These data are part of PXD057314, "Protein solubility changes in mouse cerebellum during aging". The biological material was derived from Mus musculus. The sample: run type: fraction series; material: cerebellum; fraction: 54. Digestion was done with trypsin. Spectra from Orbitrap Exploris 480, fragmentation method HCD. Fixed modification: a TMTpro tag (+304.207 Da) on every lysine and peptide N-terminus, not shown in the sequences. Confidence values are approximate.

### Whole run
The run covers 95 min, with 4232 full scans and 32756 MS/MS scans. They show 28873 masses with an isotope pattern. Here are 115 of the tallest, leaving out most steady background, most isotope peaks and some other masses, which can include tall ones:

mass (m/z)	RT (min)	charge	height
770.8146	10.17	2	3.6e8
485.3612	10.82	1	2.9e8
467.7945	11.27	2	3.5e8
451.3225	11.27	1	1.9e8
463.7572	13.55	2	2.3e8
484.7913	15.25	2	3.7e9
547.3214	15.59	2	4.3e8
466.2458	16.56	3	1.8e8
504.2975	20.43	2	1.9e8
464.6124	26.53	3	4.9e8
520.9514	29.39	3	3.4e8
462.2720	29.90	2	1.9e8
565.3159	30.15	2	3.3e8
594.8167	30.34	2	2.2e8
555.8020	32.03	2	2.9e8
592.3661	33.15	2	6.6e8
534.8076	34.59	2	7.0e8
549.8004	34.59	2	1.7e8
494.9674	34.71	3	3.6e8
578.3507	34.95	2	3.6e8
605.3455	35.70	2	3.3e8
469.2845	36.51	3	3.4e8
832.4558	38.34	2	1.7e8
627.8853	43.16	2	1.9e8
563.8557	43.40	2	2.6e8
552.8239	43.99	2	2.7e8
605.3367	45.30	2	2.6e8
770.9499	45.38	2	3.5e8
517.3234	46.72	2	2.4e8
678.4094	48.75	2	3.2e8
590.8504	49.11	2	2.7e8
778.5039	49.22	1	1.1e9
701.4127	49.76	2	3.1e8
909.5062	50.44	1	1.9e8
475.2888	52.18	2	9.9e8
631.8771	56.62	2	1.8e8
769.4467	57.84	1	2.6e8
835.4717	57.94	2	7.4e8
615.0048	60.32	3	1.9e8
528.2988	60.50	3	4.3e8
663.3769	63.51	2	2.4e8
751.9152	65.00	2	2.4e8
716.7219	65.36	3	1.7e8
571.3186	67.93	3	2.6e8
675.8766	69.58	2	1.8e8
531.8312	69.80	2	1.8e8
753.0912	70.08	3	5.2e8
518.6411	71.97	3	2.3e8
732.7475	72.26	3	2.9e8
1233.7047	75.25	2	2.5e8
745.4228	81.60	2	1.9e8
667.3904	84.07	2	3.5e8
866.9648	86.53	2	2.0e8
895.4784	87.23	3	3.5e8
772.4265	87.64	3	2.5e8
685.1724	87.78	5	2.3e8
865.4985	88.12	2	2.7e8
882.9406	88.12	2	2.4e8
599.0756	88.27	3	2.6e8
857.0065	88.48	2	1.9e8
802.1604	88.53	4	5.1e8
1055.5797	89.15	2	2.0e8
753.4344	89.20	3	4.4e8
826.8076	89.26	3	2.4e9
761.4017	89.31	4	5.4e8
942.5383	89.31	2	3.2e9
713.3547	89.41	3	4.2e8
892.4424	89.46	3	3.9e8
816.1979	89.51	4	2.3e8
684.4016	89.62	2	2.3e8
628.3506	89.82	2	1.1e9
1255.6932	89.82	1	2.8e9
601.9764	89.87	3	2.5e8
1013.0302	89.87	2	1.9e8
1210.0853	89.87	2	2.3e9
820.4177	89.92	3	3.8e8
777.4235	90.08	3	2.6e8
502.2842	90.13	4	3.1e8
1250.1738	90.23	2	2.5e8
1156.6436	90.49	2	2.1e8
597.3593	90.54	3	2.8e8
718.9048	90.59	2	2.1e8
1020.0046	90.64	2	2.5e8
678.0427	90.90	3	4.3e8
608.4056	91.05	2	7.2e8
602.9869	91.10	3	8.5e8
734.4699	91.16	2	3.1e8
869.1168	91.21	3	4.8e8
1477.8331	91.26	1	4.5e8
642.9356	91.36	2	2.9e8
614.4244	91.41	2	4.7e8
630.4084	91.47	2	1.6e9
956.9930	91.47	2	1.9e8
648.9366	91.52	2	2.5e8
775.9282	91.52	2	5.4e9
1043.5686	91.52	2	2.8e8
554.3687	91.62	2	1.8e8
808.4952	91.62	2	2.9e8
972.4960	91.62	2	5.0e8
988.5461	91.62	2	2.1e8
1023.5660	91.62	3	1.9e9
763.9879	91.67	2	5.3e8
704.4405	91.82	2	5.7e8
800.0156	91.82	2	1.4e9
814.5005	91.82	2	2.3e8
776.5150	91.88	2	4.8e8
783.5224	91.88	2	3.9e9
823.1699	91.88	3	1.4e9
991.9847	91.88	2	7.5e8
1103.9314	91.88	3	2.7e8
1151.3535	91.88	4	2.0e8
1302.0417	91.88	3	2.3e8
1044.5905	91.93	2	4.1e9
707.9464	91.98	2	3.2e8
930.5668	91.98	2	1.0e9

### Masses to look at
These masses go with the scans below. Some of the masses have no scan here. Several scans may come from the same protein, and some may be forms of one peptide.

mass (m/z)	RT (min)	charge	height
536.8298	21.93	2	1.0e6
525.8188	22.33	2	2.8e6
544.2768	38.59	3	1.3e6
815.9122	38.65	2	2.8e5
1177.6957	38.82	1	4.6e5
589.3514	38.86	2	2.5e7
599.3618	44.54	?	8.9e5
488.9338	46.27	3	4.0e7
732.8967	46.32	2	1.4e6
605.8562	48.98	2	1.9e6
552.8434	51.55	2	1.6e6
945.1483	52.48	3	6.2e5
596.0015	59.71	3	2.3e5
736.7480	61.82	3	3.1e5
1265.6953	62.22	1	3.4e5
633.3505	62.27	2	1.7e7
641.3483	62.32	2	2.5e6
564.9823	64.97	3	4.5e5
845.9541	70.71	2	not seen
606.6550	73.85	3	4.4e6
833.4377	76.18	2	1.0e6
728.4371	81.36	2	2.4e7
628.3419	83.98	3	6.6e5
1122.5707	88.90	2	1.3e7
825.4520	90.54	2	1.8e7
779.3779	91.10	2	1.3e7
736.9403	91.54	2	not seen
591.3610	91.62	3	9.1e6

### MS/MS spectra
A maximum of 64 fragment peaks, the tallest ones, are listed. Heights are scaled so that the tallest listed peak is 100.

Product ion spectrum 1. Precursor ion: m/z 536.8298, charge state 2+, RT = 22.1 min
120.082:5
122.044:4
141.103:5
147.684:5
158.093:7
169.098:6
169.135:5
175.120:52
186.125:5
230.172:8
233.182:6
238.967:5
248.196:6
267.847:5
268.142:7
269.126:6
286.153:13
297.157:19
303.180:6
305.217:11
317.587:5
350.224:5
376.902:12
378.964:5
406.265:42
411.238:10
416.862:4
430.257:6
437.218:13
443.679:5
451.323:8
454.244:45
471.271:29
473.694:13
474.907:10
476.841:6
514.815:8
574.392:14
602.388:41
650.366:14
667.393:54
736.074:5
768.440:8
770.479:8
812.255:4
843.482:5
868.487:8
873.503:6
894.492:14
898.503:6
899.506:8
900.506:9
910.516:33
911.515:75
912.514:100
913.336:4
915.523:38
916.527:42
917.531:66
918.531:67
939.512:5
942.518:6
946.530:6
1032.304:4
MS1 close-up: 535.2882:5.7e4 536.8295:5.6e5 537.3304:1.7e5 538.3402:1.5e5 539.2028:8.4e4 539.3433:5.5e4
Ranking:
1. TPVPAQR (confidence 85%)
2. another sequence or form (confidence 15%)
From: RAF proto-oncogene serine/threonine-protein kinase (Raf1, Q99N57)
What each peak is: [(175.12, "y1"), (303.18, "y2"), (471.27, "y4"), (667.39, "y6"), (406.27, "b1"), (602.39, "b3"), (770.48, "b5"), (158.09, "y1-NH3"), (286.15, "y2-NH3"), (454.24, "y4-NH3"), (650.37, "y6-NH3"), (574.39, "a3"), (297.16, "int(PAQ)"), (305.22, "tag ion")]

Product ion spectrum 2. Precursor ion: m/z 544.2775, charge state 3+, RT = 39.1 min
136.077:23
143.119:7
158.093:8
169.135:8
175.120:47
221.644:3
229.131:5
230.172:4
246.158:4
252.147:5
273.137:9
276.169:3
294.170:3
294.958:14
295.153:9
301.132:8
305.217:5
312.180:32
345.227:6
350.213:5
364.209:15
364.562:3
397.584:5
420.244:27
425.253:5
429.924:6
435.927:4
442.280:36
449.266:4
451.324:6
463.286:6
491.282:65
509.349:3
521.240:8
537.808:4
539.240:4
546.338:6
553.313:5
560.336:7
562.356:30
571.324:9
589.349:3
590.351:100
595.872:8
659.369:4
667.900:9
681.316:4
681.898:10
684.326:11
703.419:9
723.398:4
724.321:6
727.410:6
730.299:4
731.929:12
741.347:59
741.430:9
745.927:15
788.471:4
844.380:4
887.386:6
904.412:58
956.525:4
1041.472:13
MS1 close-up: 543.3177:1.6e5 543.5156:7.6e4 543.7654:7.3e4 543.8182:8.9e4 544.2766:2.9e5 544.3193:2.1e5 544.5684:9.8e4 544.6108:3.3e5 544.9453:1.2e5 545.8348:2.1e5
Ranking:
1. DAVHYGGWEHR (confidence 99%)
From: Neutral alpha-glucosidase AB (Ganab, Q8BHN3)
What each peak is: [(175.12, "y1"), (312.18, "y2"), (684.33, "y5"), (741.35, "y6"), (904.41, "y7"), (1041.47, "y8"), (521.24, "y8++"), (420.24, "b1"), (491.28, "b2"), (590.35, "b3"), (727.41, "b4"), (364.21, "b4++"), (158.09, "y1-NH3"), (294.17, "y2-H2O"), (295.15, "y2-NH3"), (724.32, "y6-NH3"), (887.39, "y7-NH3"), (463.29, "a2"), (562.36, "a3"), (273.14, "int(HY-CO)"), (301.13, "int(HY)"), (136.08, "immonium Y"), (305.22, "tag ion")]

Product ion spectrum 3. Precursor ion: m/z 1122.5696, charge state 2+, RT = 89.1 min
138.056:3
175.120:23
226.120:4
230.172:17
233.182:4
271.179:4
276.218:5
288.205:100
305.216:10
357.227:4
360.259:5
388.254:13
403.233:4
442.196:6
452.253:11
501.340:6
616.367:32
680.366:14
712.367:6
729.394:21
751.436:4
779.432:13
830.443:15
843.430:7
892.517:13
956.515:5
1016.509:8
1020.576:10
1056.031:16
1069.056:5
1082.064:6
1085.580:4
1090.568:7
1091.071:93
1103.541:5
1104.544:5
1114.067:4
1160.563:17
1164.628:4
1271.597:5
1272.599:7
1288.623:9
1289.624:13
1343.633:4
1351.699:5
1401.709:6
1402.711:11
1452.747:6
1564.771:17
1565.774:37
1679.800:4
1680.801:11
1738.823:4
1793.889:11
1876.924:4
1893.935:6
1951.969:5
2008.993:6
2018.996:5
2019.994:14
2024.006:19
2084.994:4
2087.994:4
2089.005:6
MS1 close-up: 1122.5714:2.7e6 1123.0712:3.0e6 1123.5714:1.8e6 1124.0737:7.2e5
Ranking:
1. M[Oxidation]LDYLQGSGETPQTDIR (confidence 99%)
From: Neutral alpha-glucosidase AB (Ganab, Q8BHN3)
What each peak is: [(175.12, "y1"), (288.21, "y2"), (403.23, "y3"), (729.39, "y6"), (830.44, "y7"), (1016.51, "y9"), (1103.54, "y10"), (1160.56, "y11"), (1288.62, "y12"), (1401.71, "y13"), (1564.77, "y14"), (1679.80, "y15"), (452.25, "b1"), (680.37, "b3"), (843.43, "b4"), (956.52, "b5"), (271.18, "y2-NH3"), (712.37, "y6-NH3"), (1271.60, "y12-NH3"), (501.34, "b2-CH4SO"), (616.37, "b3-CH4SO"), (779.43, "b4-CH4SO"), (892.52, "b5-CH4SO"), (1020.58, "b6-CH4SO"), (1164.63, "b8-CH4SO"), (1090.57, "precursor-CH4SO++"), (442.20, "int(PQTD)"), (305.22, "tag ion"), (1104.54, "y10 isotope"), (1272.60, "y12-NH3 isotope"), (1289.62, "y12 isotope")]

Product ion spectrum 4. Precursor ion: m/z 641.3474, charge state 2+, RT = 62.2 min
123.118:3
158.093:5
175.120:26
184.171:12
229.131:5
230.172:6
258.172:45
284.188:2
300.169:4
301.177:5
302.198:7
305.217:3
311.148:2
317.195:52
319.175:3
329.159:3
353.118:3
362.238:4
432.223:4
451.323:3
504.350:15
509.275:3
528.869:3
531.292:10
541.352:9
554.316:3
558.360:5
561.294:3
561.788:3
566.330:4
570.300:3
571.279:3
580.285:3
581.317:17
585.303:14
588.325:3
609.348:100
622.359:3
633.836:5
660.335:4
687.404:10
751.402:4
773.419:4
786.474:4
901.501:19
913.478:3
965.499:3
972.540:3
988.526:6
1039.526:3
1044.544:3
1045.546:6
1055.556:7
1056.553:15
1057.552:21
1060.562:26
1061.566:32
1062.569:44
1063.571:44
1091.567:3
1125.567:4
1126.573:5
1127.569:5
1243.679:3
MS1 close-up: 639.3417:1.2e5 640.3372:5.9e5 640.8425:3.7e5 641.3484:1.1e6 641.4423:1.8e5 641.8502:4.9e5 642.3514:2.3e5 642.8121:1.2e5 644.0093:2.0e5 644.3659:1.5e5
Ranking:
1. GM[Oxidation]IEVDAAR (confidence 99%)
From: Serine/threonine-protein kinase BRSK2 (Brsk2, Q69Z98)
What each peak is: [(175.12, "y1"), (317.20, "y3"), (432.22, "y4"), (531.29, "y5"), (660.34, "y6"), (773.42, "y7"), (362.24, "b1"), (509.28, "b2"), (622.36, "b3"), (751.40, "b4"), (965.50, "b6"), (158.09, "y1-NH3"), (229.13, "y2-NH3"), (300.17, "y3-NH3"), (558.36, "b3-CH4SO"), (687.40, "b4-CH4SO"), (786.47, "b5-CH4SO"), (901.50, "b6-CH4SO"), (972.54, "b7-CH4SO"), (609.35, "precursor-CH4SO++"), (305.22, "tag ion")]

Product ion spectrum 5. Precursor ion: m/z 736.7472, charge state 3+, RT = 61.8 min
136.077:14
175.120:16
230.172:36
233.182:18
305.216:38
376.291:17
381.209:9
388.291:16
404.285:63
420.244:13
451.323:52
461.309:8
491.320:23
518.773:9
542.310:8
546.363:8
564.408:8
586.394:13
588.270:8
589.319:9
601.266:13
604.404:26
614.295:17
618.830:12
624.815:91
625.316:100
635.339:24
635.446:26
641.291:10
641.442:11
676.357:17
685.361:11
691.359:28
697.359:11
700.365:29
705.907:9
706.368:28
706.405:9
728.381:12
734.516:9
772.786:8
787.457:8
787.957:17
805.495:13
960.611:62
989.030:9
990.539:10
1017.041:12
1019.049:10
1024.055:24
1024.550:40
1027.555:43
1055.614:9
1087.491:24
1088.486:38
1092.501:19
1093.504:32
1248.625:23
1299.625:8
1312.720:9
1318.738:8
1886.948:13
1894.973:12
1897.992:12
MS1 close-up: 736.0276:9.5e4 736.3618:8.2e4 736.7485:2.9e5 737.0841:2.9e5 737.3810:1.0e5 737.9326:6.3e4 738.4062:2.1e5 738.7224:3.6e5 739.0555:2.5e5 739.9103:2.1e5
Ranking:
1. SQDASSRPDPEVALK (confidence 99%)
From: Polypeptide N-acetylgalactosaminyltransferase 15 (Galnt15, Q9D2N8)
What each peak is: [(451.32, "y1"), (564.41, "y2"), (635.45, "y3"), (734.52, "y4"), (960.61, "y6"), (787.46, "y12++"), (635.34, "b3"), (706.37, "b4"), (518.77, "b7++"), (1248.63, "b9"), (624.82, "b9++"), (305.22, "tag ion"), (625.32, "b9++ isotope")]

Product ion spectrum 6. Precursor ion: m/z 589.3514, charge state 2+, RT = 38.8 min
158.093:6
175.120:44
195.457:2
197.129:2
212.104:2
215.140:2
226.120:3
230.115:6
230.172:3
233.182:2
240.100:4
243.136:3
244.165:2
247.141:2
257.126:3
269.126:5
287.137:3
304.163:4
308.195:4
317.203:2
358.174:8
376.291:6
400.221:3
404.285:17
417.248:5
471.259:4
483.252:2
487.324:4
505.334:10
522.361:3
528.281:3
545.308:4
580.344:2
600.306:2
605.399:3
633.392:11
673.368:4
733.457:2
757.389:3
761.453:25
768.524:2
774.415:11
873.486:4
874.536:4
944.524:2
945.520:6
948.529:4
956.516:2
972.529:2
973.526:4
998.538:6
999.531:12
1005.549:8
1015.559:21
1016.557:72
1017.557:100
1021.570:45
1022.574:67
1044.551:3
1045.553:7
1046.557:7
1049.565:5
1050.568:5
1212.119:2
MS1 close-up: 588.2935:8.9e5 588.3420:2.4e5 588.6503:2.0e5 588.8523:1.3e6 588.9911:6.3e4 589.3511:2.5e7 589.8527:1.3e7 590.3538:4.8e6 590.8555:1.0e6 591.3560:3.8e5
Ranking:
1. VTQQLER (confidence 99%)
From: Charged multivesicular body protein 6 (Chmp6, P0C0A3)
What each peak is: [(175.12, "y1"), (304.16, "y2"), (417.25, "y3"), (545.31, "y4"), (673.37, "y5"), (774.42, "y6"), (404.29, "b1"), (505.33, "b2"), (633.39, "b3"), (761.45, "b4"), (874.54, "b5"), (158.09, "y1-NH3"), (287.14, "y2-NH3"), (400.22, "y3-NH3"), (528.28, "y4-NH3"), (757.39, "y6-NH3"), (487.32, "b2-H2O"), (376.29, "a1"), (605.40, "a3"), (733.46, "a4"), (580.34, "precursor-H2O++"), (358.17, "int(TQQ)"), (471.26, "int(TQQL)")]

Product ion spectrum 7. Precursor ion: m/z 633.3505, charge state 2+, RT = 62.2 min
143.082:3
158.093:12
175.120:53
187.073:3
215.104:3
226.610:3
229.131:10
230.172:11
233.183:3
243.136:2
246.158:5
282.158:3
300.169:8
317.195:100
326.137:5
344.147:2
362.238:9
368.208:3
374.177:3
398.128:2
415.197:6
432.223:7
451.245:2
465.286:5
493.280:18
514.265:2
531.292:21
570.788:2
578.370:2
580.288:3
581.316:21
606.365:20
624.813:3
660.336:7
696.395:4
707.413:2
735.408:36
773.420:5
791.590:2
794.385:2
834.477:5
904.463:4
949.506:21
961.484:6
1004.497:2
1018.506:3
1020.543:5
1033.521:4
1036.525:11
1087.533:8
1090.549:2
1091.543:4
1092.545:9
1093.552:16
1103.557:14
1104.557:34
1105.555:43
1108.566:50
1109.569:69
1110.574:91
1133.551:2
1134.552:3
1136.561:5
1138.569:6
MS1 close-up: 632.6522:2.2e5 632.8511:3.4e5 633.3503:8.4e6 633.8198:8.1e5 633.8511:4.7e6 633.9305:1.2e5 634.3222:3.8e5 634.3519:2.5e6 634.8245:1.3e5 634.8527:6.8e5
Relative to scan 4, this peptide measures about 15.99 Da lighter. Recurring here: that scan's b1, y1, y3, y4, y5, y6 and y7. Shifted by that mass: that scan's b2 to 493.28, b3 to 606.37, b4 to 735.41, b6 to 949.51.
Ranking:
1. GMIEVDAAR (confidence 99%)
From: Serine/threonine-protein kinase BRSK2 (Brsk2, Q69Z98)
What each peak is: [(175.12, "y1"), (246.16, "y2"), (317.20, "y3"), (432.22, "y4"), (531.29, "y5"), (660.34, "y6"), (773.42, "y7"), (904.46, "y8"), (362.24, "b1"), (493.28, "b2"), (606.37, "b3"), (735.41, "b4"), (834.48, "b5"), (949.51, "b6"), (1020.54, "b7"), (158.09, "y1-NH3"), (229.13, "y2-NH3"), (300.17, "y3-NH3"), (415.20, "y4-NH3"), (514.27, "y5-NH3"), (465.29, "a2"), (578.37, "a3"), (707.41, "a4"), (143.08, "int(AA)"), (187.07, "int(DA)"), (215.10, "int(VD)"), (243.14, "int(IE)"), (326.14, "int(EVD-H2O)"), (344.15, "int(EVD)"), (374.18, "int(MIE)")]

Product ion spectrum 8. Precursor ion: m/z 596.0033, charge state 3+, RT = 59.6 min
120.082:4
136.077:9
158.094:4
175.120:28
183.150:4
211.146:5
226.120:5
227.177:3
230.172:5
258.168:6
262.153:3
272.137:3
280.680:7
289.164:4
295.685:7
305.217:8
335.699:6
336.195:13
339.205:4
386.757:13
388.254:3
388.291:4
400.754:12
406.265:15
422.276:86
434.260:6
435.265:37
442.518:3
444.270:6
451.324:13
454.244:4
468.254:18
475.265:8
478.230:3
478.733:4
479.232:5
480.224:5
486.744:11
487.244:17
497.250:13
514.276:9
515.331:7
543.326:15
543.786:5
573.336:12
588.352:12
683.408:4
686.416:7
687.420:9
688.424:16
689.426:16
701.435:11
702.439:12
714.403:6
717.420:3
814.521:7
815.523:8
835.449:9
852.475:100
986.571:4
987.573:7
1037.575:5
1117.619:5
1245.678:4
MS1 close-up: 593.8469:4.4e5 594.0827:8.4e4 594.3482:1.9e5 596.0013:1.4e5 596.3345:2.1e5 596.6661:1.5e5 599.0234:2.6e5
Ranking:
1. THQEGDILLVNSR (confidence 99%)
From: Lysine-rich nucleolar protein 1 (Knop1, Q9Z2Q2)
What each peak is: [(175.12, "y1"), (262.15, "y2"), (475.27, "y4"), (588.35, "y5"), (701.44, "y6"), (814.52, "y7"), (986.57, "y9"), (406.27, "b1"), (543.33, "b2"), (336.20, "b3++"), (486.74, "b6++"), (158.09, "y1-NH3"), (478.23, "b6-NH3++"), (515.33, "a2"), (305.22, "tag ion"), (478.73, "b6-NH3++ isotope")]

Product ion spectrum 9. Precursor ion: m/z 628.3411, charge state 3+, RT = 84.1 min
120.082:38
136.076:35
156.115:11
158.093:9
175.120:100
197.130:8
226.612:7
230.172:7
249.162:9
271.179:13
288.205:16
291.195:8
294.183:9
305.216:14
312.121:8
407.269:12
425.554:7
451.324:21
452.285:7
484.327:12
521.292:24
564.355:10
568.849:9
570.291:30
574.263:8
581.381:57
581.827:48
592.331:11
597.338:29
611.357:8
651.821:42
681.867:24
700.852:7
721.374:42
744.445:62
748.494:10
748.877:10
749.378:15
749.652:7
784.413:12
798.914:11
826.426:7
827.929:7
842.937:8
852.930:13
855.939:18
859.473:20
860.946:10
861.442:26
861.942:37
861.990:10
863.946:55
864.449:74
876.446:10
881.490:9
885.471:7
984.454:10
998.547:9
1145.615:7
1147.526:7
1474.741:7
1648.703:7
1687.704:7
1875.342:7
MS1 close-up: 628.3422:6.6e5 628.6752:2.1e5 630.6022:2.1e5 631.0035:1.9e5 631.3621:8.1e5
Ranking:
1. SEAEFRDYPPVLR (confidence 99%)
From: Transcription elongation factor SPT6 (Supt6h, Q62383)
What each peak is: [(175.12, "y1"), (288.21, "y2"), (484.33, "y4"), (581.38, "y5"), (291.20, "y5++"), (744.45, "y6"), (859.47, "y7"), (581.83, "y9++"), (681.87, "y11++"), (521.29, "b2"), (592.33, "b3"), (721.37, "b4"), (570.29, "b7++"), (651.82, "b8++"), (748.88, "b10++"), (158.09, "y1-NH3"), (271.18, "y2-NH3"), (564.36, "y5-NH3"), (998.55, "y8-NH3"), (1145.62, "y9-NH3"), (1474.74, "y12-NH3"), (197.13, "int(PV)"), (294.18, "int(PPV)"), (407.27, "int(PPVL)"), (120.08, "immonium F"), (136.08, "immonium Y"), (305.22, "tag ion"), (749.38, "b10++ isotope")]

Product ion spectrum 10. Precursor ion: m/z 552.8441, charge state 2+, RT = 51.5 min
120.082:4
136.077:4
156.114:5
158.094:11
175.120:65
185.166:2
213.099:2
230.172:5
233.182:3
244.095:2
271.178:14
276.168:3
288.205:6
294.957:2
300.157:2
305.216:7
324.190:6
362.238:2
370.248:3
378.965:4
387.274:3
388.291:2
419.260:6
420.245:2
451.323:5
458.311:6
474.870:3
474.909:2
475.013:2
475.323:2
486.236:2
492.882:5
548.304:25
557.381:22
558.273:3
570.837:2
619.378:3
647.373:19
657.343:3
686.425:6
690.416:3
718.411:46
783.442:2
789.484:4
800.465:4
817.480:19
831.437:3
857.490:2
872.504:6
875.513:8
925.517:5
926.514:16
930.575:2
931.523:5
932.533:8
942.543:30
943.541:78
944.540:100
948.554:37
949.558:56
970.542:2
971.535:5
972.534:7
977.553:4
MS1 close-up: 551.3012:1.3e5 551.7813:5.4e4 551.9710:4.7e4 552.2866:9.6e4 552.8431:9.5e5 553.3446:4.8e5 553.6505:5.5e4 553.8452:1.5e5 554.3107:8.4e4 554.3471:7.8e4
Ranking:
1. NEVAVLR (confidence 99%)
From: RAF proto-oncogene serine/threonine-protein kinase (Raf1, Q99N57)
What each peak is: [(175.12, "y1"), (288.21, "y2"), (387.27, "y3"), (458.31, "y4"), (557.38, "y5"), (686.43, "y6"), (419.26, "b1"), (548.30, "b2"), (647.37, "b3"), (718.41, "b4"), (817.48, "b5"), (158.09, "y1-NH3"), (271.18, "y2-NH3"), (370.25, "y3-NH3"), (619.38, "a3"), (690.42, "a4"), (789.48, "a5"), (300.16, "int(EVA)"), (305.22, "tag ion")]

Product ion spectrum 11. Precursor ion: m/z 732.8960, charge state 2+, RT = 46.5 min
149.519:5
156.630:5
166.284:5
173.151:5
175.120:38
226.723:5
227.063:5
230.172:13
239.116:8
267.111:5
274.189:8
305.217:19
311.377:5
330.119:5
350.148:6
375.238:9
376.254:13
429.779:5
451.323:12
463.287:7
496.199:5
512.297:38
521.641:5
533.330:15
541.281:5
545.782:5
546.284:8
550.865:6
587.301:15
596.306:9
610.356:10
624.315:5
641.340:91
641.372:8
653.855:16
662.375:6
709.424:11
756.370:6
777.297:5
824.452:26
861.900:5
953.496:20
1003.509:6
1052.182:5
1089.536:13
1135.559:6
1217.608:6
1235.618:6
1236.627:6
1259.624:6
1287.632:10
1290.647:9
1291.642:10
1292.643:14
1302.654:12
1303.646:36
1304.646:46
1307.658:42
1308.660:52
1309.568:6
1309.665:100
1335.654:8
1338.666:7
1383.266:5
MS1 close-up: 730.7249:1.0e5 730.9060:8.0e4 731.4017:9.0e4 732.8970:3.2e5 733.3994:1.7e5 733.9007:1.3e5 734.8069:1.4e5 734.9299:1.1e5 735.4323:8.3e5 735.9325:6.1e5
Ranking:
1. ASFVDEHTVR (confidence 99%)
From: Thioredoxin reductase 2, mitochondrial (Txnrd2, Q9JLT4)
What each peak is: [(175.12, "y1"), (274.19, "y2"), (375.24, "y3"), (512.30, "y4"), (641.34, "y5"), (756.37, "y6"), (1089.54, "y9"), (376.25, "b1"), (463.29, "b2"), (610.36, "b3"), (709.42, "b4"), (824.45, "b5"), (953.50, "b6"), (545.78, "b7++"), (596.31, "b8++"), (624.32, "y5-NH3"), (587.30, "b8-H2O++"), (305.22, "tag ion")]

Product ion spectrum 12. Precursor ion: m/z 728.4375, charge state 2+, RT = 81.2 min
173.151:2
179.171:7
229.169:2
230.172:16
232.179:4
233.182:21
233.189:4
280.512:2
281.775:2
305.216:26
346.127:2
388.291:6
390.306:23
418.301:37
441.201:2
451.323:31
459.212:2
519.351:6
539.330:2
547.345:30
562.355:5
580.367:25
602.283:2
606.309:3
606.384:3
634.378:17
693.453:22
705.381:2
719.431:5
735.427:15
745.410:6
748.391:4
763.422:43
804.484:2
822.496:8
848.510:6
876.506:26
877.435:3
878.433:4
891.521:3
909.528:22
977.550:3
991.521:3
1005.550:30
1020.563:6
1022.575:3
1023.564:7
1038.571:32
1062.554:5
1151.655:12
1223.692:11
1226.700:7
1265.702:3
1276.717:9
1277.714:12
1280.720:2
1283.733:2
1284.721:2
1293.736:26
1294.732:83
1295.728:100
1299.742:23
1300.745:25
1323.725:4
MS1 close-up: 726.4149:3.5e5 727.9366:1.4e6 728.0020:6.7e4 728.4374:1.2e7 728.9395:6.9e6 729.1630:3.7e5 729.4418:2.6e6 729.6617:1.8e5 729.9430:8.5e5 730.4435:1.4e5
Ranking:
1. IESELEK (confidence 80%)
2. LESEIEK (confidence 10%)
3. LESELEK (confidence 10%)
The sequence fits with Ile and with Leu.
From: IQ motif and Sec7 domain 1 (Iqsec1, A0A1D5RM83) (or a close relative)
What each peak is, taking the likeliest candidate: [(451.32, "y1"), (580.37, "y2"), (693.45, "y3"), (822.50, "y4"), (909.53, "y5"), (1038.57, "y6"), (418.30, "b1"), (547.35, "b2"), (634.38, "b3"), (763.42, "b4"), (876.51, "b5"), (1005.55, "b6"), (562.36, "y2-H2O"), (804.48, "y4-H2O"), (891.52, "y5-H2O"), (1020.56, "y6-H2O"), (745.41, "b4-H2O"), (390.31, "a1"), (519.35, "a2"), (606.38, "a3"), (735.43, "a4"), (848.51, "a5"), (977.55, "a6"), (719.43, "precursor-H2O++"), (346.13, "int(ESE)"), (459.21, "int(ESEL)"), (305.22, "tag ion")]

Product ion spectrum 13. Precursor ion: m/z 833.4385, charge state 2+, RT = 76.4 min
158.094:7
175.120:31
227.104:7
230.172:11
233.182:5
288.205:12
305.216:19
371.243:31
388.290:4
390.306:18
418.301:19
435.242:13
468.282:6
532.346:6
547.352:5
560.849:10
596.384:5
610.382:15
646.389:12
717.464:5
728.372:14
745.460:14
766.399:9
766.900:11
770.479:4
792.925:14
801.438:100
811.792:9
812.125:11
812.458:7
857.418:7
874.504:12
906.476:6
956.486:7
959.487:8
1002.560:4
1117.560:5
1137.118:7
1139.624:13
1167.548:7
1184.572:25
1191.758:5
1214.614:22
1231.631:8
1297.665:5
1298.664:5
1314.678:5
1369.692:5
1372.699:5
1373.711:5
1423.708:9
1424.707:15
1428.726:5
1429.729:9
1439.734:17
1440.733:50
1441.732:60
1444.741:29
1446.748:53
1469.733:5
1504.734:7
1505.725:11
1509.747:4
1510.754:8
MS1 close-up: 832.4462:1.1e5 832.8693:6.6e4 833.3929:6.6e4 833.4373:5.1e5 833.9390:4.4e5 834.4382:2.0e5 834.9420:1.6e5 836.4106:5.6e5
Ranking:
1. INNVEQNDM[Oxidation]LR (confidence 99%)
From: Sodium/hydrogen exchanger 7 (Slc9a7, Q8BLV3)
What each peak is: [(175.12, "y1"), (288.21, "y2"), (435.24, "y3"), (418.30, "b1"), (532.35, "b2"), (646.39, "b3"), (745.46, "b4"), (874.50, "b5"), (1002.56, "b6"), (1231.63, "b8"), (158.09, "y1-NH3"), (371.24, "y3-CH4SO"), (728.37, "y6-CH4SO"), (857.42, "y7-CH4SO"), (956.49, "y8-CH4SO"), (1184.57, "y10-CH4SO"), (1214.61, "b8-NH3"), (1314.68, "b9-CH4SO"), (390.31, "a1"), (717.46, "a4"), (801.44, "precursor-CH4SO++"), (305.22, "tag ion")]

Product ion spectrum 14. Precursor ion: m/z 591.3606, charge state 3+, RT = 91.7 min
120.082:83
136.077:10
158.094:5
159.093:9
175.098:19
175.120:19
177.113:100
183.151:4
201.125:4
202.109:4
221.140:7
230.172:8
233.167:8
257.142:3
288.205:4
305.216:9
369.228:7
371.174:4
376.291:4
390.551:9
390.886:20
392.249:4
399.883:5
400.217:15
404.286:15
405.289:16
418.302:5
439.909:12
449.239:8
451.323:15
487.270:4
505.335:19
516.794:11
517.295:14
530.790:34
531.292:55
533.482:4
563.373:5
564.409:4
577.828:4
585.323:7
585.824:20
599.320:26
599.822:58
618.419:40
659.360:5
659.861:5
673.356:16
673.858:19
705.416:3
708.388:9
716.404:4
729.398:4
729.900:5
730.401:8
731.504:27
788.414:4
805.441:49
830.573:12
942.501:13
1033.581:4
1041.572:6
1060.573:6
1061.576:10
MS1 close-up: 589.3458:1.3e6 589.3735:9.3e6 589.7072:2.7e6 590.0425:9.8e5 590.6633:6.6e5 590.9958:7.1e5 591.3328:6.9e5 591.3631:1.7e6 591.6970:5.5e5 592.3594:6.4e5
Ranking:
1. SLIIVHPSWFIR (confidence 99%)
From: BCL2/adenovirus E1B 19 kDa protein-interacting protein 2 (Bnip2, O54940) (or a close relative)
What each peak is: [(175.12, "y1"), (288.21, "y2"), (708.39, "y5"), (805.44, "y6"), (942.50, "y7"), (1041.57, "y8"), (577.83, "y9++"), (392.25, "b1"), (505.34, "b2"), (618.42, "b3"), (731.50, "b4"), (830.57, "b5"), (158.09, "y1-NH3"), (788.41, "y6-NH3"), (371.17, "int(PSW)"), (120.08, "immonium F"), (159.09, "immonium W"), (305.22, "tag ion")]

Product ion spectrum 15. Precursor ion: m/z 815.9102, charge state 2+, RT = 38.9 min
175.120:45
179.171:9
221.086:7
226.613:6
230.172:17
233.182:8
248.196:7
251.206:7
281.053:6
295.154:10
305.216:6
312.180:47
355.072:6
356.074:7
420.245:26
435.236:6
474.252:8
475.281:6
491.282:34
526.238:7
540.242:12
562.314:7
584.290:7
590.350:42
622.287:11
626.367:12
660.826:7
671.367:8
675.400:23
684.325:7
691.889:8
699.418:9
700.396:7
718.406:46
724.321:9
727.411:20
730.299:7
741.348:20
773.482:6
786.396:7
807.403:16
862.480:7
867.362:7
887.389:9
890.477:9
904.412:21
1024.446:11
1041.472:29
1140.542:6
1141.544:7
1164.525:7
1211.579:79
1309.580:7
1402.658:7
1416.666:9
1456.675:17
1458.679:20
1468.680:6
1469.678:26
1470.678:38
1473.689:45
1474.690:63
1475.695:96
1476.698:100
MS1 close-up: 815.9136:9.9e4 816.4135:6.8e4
The same neutral mass as scan 2, in a different charge state and at about the same time. Recurring here: scan 2's b3, b4, y1, y2, y5, y6, y7 and y8.
Ranking:
1. DAVHYGGWEHR (confidence 99%)
From: Neutral alpha-glucosidase AB (Ganab, Q8BHN3)
What each peak is: [(175.12, "y1"), (312.18, "y2"), (684.33, "y5"), (741.35, "y6"), (904.41, "y7"), (1041.47, "y8"), (1140.54, "y9"), (1211.58, "y10"), (420.25, "b1"), (491.28, "b2"), (590.35, "b3"), (727.41, "b4"), (890.48, "b5"), (474.25, "b6++"), (295.15, "y2-NH3"), (724.32, "y6-NH3"), (887.39, "y7-NH3"), (1024.45, "y8-NH3"), (699.42, "a4"), (862.48, "a5"), (807.40, "precursor-NH3++"), (305.22, "tag ion"), (1141.54, "y9 isotope")]

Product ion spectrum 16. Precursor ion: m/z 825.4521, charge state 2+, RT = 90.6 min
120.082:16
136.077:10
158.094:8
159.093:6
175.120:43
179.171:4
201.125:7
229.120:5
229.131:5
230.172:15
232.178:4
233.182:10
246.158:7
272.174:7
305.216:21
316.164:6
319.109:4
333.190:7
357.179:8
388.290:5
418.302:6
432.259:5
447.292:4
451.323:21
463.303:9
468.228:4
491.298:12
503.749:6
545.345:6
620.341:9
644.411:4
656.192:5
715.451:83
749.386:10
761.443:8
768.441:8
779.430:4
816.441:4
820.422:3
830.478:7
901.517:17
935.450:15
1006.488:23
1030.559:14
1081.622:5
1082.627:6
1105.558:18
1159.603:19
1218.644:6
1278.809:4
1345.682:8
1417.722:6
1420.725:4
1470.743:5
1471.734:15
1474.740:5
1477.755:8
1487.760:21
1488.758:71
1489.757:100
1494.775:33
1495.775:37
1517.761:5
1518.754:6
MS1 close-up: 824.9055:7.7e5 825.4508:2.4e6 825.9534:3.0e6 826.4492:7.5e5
Ranking:
1. WEEADAVIVSAR (confidence 99%)
From: Ceramide synthase (Tlcd3b, Q7TNV1)
What each peak is: [(175.12, "y1"), (246.16, "y2"), (333.19, "y3"), (432.26, "y4"), (545.35, "y5"), (644.41, "y6"), (715.45, "y7"), (830.48, "y8"), (901.52, "y9"), (1030.56, "y10"), (1159.60, "y11"), (491.30, "b1"), (620.34, "b2"), (749.39, "b3"), (820.42, "b4"), (935.45, "b5"), (1006.49, "b6"), (1105.56, "b7"), (1218.64, "b8"), (158.09, "y1-NH3"), (229.13, "y2-NH3"), (316.16, "y3-NH3"), (463.30, "a1"), (816.44, "precursor-H2O++"), (357.18, "int(ADAV)"), (159.09, "immonium W"), (305.22, "tag ion")]

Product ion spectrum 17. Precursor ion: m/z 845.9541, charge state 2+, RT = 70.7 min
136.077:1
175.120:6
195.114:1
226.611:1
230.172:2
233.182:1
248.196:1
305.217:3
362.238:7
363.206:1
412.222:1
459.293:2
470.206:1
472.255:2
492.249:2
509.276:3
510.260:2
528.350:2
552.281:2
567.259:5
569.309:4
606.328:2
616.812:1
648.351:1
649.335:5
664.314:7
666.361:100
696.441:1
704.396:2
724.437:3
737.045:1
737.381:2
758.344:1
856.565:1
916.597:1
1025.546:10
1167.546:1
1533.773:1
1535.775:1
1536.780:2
Ranking:
1. GPPPAWDPPPAER (confidence 99%)
From: Ras-interacting protein 1 (Rasip1, Q3U0S6)
What each peak is: [(175.12, "y1"), (472.26, "y4"), (569.31, "y5"), (666.36, "y6"), (616.81, "y11++"), (362.24, "b1"), (459.29, "b2"), (724.44, "b5"), (1025.55, "b7"), (552.28, "y5-NH3"), (648.35, "y6-H2O"), (649.34, "y6-NH3"), (528.35, "a3"), (696.44, "a5"), (195.11, "int(PP)"), (363.21, "int(PPPA)"), (470.21, "int(PAWD)"), (492.25, "int(PPPAE)"), (567.26, "int(PPAWD)"), (664.31, "int(PPPAWD)"), (305.22, "tag ion")]

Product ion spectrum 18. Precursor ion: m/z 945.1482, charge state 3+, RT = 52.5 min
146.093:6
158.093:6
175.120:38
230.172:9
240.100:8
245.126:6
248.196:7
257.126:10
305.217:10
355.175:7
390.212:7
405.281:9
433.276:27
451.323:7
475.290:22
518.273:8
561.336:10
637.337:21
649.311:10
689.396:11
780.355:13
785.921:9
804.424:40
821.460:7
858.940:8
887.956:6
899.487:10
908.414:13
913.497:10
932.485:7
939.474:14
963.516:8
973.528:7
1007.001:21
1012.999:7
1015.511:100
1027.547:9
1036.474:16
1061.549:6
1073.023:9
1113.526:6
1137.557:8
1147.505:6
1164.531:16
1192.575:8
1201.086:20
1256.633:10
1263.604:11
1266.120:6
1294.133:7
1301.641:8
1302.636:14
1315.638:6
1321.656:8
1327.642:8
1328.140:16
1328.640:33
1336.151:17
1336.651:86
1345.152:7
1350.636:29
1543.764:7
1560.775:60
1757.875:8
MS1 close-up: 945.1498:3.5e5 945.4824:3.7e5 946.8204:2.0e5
Ranking:
1. QQQDQQGRPLSVQQQMMQQSR (confidence 99%)
From: Trinucleotide repeat-containing gene 6A protein (Tnrc6a, Q3UHK8)
What each peak is: [(175.12, "y1"), (390.21, "y3"), (518.27, "y4"), (649.31, "y5"), (780.36, "y6"), (908.41, "y7"), (1036.47, "y8"), (1164.53, "y9"), (1263.60, "y10"), (1350.64, "y11"), (1560.78, "y13"), (858.94, "y14++"), (1015.51, "y17++"), (1073.02, "y18++"), (1201.09, "y20++"), (433.28, "b1"), (561.34, "b2"), (689.40, "b3"), (804.42, "b4"), (932.49, "b5"), (637.34, "b8++"), (785.92, "b11++"), (899.49, "b13++"), (963.52, "b14++"), (1027.55, "b15++"), (158.09, "y1-NH3"), (245.13, "y2-NH3"), (1147.51, "y9-NH3"), (1007.00, "y17-NH3++"), (1192.58, "y20-NH3++"), (1256.63, "b8-NH3"), (1321.66, "b20-NH3++"), (405.28, "a1"), (939.47, "precursor-NH3+++"), (257.13, "int(QQ)"), (305.22, "tag ion")]

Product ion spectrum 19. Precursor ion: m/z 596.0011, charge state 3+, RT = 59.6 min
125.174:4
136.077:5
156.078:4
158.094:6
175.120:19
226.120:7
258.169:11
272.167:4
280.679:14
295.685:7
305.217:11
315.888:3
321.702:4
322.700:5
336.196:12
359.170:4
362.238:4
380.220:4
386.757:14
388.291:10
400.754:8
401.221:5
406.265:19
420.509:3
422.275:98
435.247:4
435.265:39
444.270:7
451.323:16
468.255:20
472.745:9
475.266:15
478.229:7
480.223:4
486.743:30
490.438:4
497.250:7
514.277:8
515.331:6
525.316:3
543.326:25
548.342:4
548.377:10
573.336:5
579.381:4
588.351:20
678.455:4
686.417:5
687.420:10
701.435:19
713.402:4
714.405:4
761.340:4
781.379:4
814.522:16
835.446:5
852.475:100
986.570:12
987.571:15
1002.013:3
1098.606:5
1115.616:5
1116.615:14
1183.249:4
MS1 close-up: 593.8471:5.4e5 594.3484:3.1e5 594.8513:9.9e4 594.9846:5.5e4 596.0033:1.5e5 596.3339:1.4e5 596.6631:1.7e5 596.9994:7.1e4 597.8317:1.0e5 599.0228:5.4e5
Same precursor as scan 8 and at about the same time. Recurring here: scan 8's b3++, b6++, y1, y4, y5, y6, y7 and y9.
Ranking:
1. THQEGDILLVNSR (confidence 99%)
From: Lysine-rich nucleolar protein 1 (Knop1, Q9Z2Q2)
What each peak is: [(175.12, "y1"), (475.27, "y4"), (588.35, "y5"), (701.44, "y6"), (814.52, "y7"), (986.57, "y9"), (1115.62, "y10"), (406.27, "b1"), (543.33, "b2"), (272.17, "b2++"), (336.20, "b3++"), (486.74, "b6++"), (158.09, "y1-NH3"), (359.17, "y3-NH3"), (525.32, "b2-H2O"), (478.23, "b6-NH3++"), (515.33, "a2"), (305.22, "tag ion")]

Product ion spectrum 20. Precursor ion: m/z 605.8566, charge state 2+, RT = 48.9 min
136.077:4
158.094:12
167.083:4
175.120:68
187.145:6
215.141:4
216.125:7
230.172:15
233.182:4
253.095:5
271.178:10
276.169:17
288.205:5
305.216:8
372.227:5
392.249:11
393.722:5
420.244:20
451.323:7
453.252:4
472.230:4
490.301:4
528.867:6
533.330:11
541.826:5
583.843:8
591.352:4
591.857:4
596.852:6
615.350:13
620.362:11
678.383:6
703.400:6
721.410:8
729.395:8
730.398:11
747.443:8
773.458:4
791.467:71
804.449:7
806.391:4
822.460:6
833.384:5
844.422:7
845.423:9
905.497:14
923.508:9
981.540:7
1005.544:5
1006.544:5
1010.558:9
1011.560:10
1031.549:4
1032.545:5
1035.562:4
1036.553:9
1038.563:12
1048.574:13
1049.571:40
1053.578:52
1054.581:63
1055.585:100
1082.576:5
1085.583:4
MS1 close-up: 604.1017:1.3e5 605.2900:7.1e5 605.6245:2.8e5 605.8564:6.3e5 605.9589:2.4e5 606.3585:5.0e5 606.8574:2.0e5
Ranking:
1. DISTTTIR (confidence 99%)
From: UPF0489 protein C5orf22 homolog (Q8BGC1)
What each peak is: [(175.12, "y1"), (288.21, "y2"), (490.30, "y4"), (591.35, "y5"), (678.38, "y6"), (791.47, "y7"), (420.24, "b1"), (533.33, "b2"), (620.36, "b3"), (721.41, "b4"), (822.46, "b5"), (923.51, "b6"), (158.09, "y1-NH3"), (271.18, "y2-NH3"), (372.23, "y3-NH3"), (773.46, "y7-H2O"), (703.40, "b4-H2O"), (804.45, "b5-H2O"), (905.50, "b6-H2O"), (392.25, "a1"), (596.85, "precursor-H2O++"), (305.22, "tag ion")]

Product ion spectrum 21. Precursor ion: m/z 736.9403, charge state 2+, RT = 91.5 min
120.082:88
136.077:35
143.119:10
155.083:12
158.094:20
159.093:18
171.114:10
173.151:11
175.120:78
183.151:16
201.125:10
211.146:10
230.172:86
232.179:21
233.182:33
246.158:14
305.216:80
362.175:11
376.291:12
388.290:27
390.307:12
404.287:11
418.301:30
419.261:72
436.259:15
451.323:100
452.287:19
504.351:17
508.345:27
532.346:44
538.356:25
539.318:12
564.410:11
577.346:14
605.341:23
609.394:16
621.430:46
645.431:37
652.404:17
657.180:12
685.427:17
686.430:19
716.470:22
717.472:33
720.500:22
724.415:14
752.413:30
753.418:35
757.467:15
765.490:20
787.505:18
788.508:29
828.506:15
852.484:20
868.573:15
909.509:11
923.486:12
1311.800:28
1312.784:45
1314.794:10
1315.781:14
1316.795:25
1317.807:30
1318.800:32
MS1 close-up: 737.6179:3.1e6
Ranking:
1. MWMVAVK (confidence 90%)
From: Acyl-CoA-binding domain-containing protein 5 (Acbd5, Q5XG73)
What each peak is: [(451.32, "y1"), (621.43, "y3"), (720.50, "y4"), (436.26, "b1"), (923.49, "b5"), (159.09, "immonium W"), (305.22, "tag ion")]

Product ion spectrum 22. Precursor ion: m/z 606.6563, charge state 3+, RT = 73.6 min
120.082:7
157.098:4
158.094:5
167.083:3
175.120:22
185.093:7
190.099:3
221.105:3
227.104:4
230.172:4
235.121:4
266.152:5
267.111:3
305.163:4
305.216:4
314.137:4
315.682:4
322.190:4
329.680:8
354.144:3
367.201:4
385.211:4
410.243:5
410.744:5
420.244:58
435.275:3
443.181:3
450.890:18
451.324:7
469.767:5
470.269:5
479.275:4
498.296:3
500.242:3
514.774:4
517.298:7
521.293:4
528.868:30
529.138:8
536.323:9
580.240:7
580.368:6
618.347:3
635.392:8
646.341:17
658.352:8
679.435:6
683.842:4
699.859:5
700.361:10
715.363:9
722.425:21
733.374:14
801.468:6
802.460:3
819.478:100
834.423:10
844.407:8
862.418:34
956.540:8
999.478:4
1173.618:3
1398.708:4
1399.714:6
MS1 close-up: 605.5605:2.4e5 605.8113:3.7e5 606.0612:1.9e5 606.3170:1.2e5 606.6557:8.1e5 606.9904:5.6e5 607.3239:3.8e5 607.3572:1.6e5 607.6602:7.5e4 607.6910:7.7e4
Ranking:
1. DPESEHPSVTLFR (confidence 99%)
From: Aminoacylase-1 (Acy1, Q99JW2)
What each peak is: [(175.12, "y1"), (322.19, "y2"), (435.28, "y3"), (536.32, "y4"), (635.39, "y5"), (722.43, "y6"), (819.48, "y7"), (410.24, "y7++"), (956.54, "y8"), (1398.71, "y12"), (699.86, "y12++"), (420.24, "b1"), (517.30, "b2"), (646.34, "b3"), (733.37, "b4"), (862.42, "b5"), (999.48, "b6"), (500.24, "b6++"), (158.09, "y1-NH3"), (305.16, "y2-NH3"), (801.47, "y7-H2O"), (469.77, "y8-H2O++"), (715.36, "b4-H2O"), (844.41, "b5-H2O"), (618.35, "a3"), (834.42, "a5"), (157.10, "int(PS-CO)"), (167.08, "int(PS-H2O)"), (185.09, "int(PS)"), (227.10, "int(PE)"), (235.12, "int(HP)"), (267.11, "int(EH)"), (314.14, "int(PES)"), (354.14, "int(SEH)"), (385.21, "int(PSVT)"), (443.18, "int(PESE)"), (498.30, "int(PSVTL)"), (580.24, "int(PESEH)"), (120.08, "immonium F"), (305.22, "tag ion"), (410.74, "y7++ isotope"), (470.27, "y8-H2O++ isotope"), (1399.71, "y12 isotope")]

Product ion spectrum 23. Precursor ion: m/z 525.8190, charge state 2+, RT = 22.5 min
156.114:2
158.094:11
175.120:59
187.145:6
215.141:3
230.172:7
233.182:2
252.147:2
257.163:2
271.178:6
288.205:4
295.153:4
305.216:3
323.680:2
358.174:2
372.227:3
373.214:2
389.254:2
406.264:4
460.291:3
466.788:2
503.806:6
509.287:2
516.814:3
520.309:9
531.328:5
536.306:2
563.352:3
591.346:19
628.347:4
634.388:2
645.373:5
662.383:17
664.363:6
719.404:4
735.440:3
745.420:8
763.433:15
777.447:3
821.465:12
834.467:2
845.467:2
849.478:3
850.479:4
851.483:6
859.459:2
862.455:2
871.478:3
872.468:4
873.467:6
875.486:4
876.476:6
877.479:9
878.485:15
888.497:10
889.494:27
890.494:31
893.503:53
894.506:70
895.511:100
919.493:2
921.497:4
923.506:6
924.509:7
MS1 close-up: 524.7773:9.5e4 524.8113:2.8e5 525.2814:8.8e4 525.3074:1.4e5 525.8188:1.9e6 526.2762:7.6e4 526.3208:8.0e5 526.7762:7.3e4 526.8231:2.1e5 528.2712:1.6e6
Ranking:
1. TNAATLR (confidence 99%)
From: Zinc finger ZZ-type and EF-hand domain-containing protein 1 (Zzef1, Q5SSH7)
What each peak is: [(175.12, "y1"), (288.21, "y2"), (389.25, "y3"), (460.29, "y4"), (531.33, "y5"), (645.37, "y6"), (406.26, "b1"), (520.31, "b2"), (591.35, "b3"), (662.38, "b4"), (763.43, "b5"), (158.09, "y1-NH3"), (271.18, "y2-NH3"), (372.23, "y3-NH3"), (257.16, "y5-H2O++"), (628.35, "y6-NH3"), (745.42, "b5-H2O"), (563.35, "a3"), (634.39, "a4"), (735.44, "a5"), (516.81, "precursor-H2O++"), (358.17, "int(NAAT)"), (305.22, "tag ion")]

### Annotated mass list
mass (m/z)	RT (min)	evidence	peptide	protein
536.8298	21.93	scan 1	TPVPAQR	Raf1
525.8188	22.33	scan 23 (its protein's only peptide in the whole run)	TNAATLR	Zzef1 (rests on one peptide)
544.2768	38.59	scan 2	DAVHYGGWEHR	Ganab
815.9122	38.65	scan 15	DAVHYGGWEHR	Ganab
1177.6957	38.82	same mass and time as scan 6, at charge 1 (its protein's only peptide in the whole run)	VTQQLER	Chmp6 (rests on one peptide)
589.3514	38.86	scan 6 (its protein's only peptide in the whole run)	VTQQLER	Chmp6 (rests on one peptide)
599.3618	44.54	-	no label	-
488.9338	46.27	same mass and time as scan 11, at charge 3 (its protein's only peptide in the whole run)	ASFVDEHTVR	Txnrd2 (rests on one peptide)
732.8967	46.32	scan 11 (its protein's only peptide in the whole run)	ASFVDEHTVR	Txnrd2 (rests on one peptide)
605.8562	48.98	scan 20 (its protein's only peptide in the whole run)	DISTTTIR	UPF0489 protein C5orf22 homolog (Q8BGC1) (rests on one peptide)
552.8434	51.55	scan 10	NEVAVLR	Raf1
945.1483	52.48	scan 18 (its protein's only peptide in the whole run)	QQQDQQGRPLSVQQQMMQQSR	Tnrc6a (rests on one peptide)
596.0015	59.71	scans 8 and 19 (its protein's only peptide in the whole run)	THQEGDILLVNSR	Knop1 (rests on one peptide)
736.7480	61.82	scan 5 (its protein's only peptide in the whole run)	SQDASSRPDPEVALK	Galnt15 (rests on one peptide)
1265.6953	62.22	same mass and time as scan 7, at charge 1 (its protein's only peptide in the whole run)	GMIEVDAAR	Brsk2 (rests on one peptide)
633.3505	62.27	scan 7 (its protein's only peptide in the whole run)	GMIEVDAAR	Brsk2 (rests on one peptide)
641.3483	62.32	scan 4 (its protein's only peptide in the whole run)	GM[Oxidation]IEVDAAR	Brsk2 (rests on one peptide)
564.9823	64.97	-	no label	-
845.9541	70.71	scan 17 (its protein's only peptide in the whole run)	GPPPAWDPPPAER	Rasip1 (rests on one peptide)
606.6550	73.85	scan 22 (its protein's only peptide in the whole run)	DPESEHPSVTLFR	Acy1 (rests on one peptide)
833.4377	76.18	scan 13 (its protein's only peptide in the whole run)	INNVEQNDM[Oxidation]LR	Slc9a7 (rests on one peptide)
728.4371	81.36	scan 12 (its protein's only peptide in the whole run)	IESELEK (I or L uncertain)	Iqsec1 (or a close relative) (rests on one peptide)
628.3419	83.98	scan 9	SEAEFRDYPPVLR	Supt6h
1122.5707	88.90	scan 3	M[Oxidation]LDYLQGSGETPQTDIR	Ganab
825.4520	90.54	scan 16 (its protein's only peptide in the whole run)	WEEADAVIVSAR	Tlcd3b (rests on one peptide)
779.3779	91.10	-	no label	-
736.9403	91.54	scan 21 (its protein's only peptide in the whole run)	MWMVAVK	Acbd5 (rests on one peptide)
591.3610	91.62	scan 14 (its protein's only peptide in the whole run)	SLIIVHPSWFIR	Bnip2 (or a close relative) (rests on one peptide)

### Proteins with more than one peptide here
- Scans 1 and 10: 2 peptides of RAF proto-oncogene serine/threonine-protein kinase (Raf1, Q99N57). These scans cover residues 310-316 and 392-398 of its 648 residues.
- Scans 2, 3 and 15: 2 peptides of Neutral alpha-glucosidase AB (Ganab, Q8BHN3). These scans cover residues 338-354 and 559-569 of its 944 residues.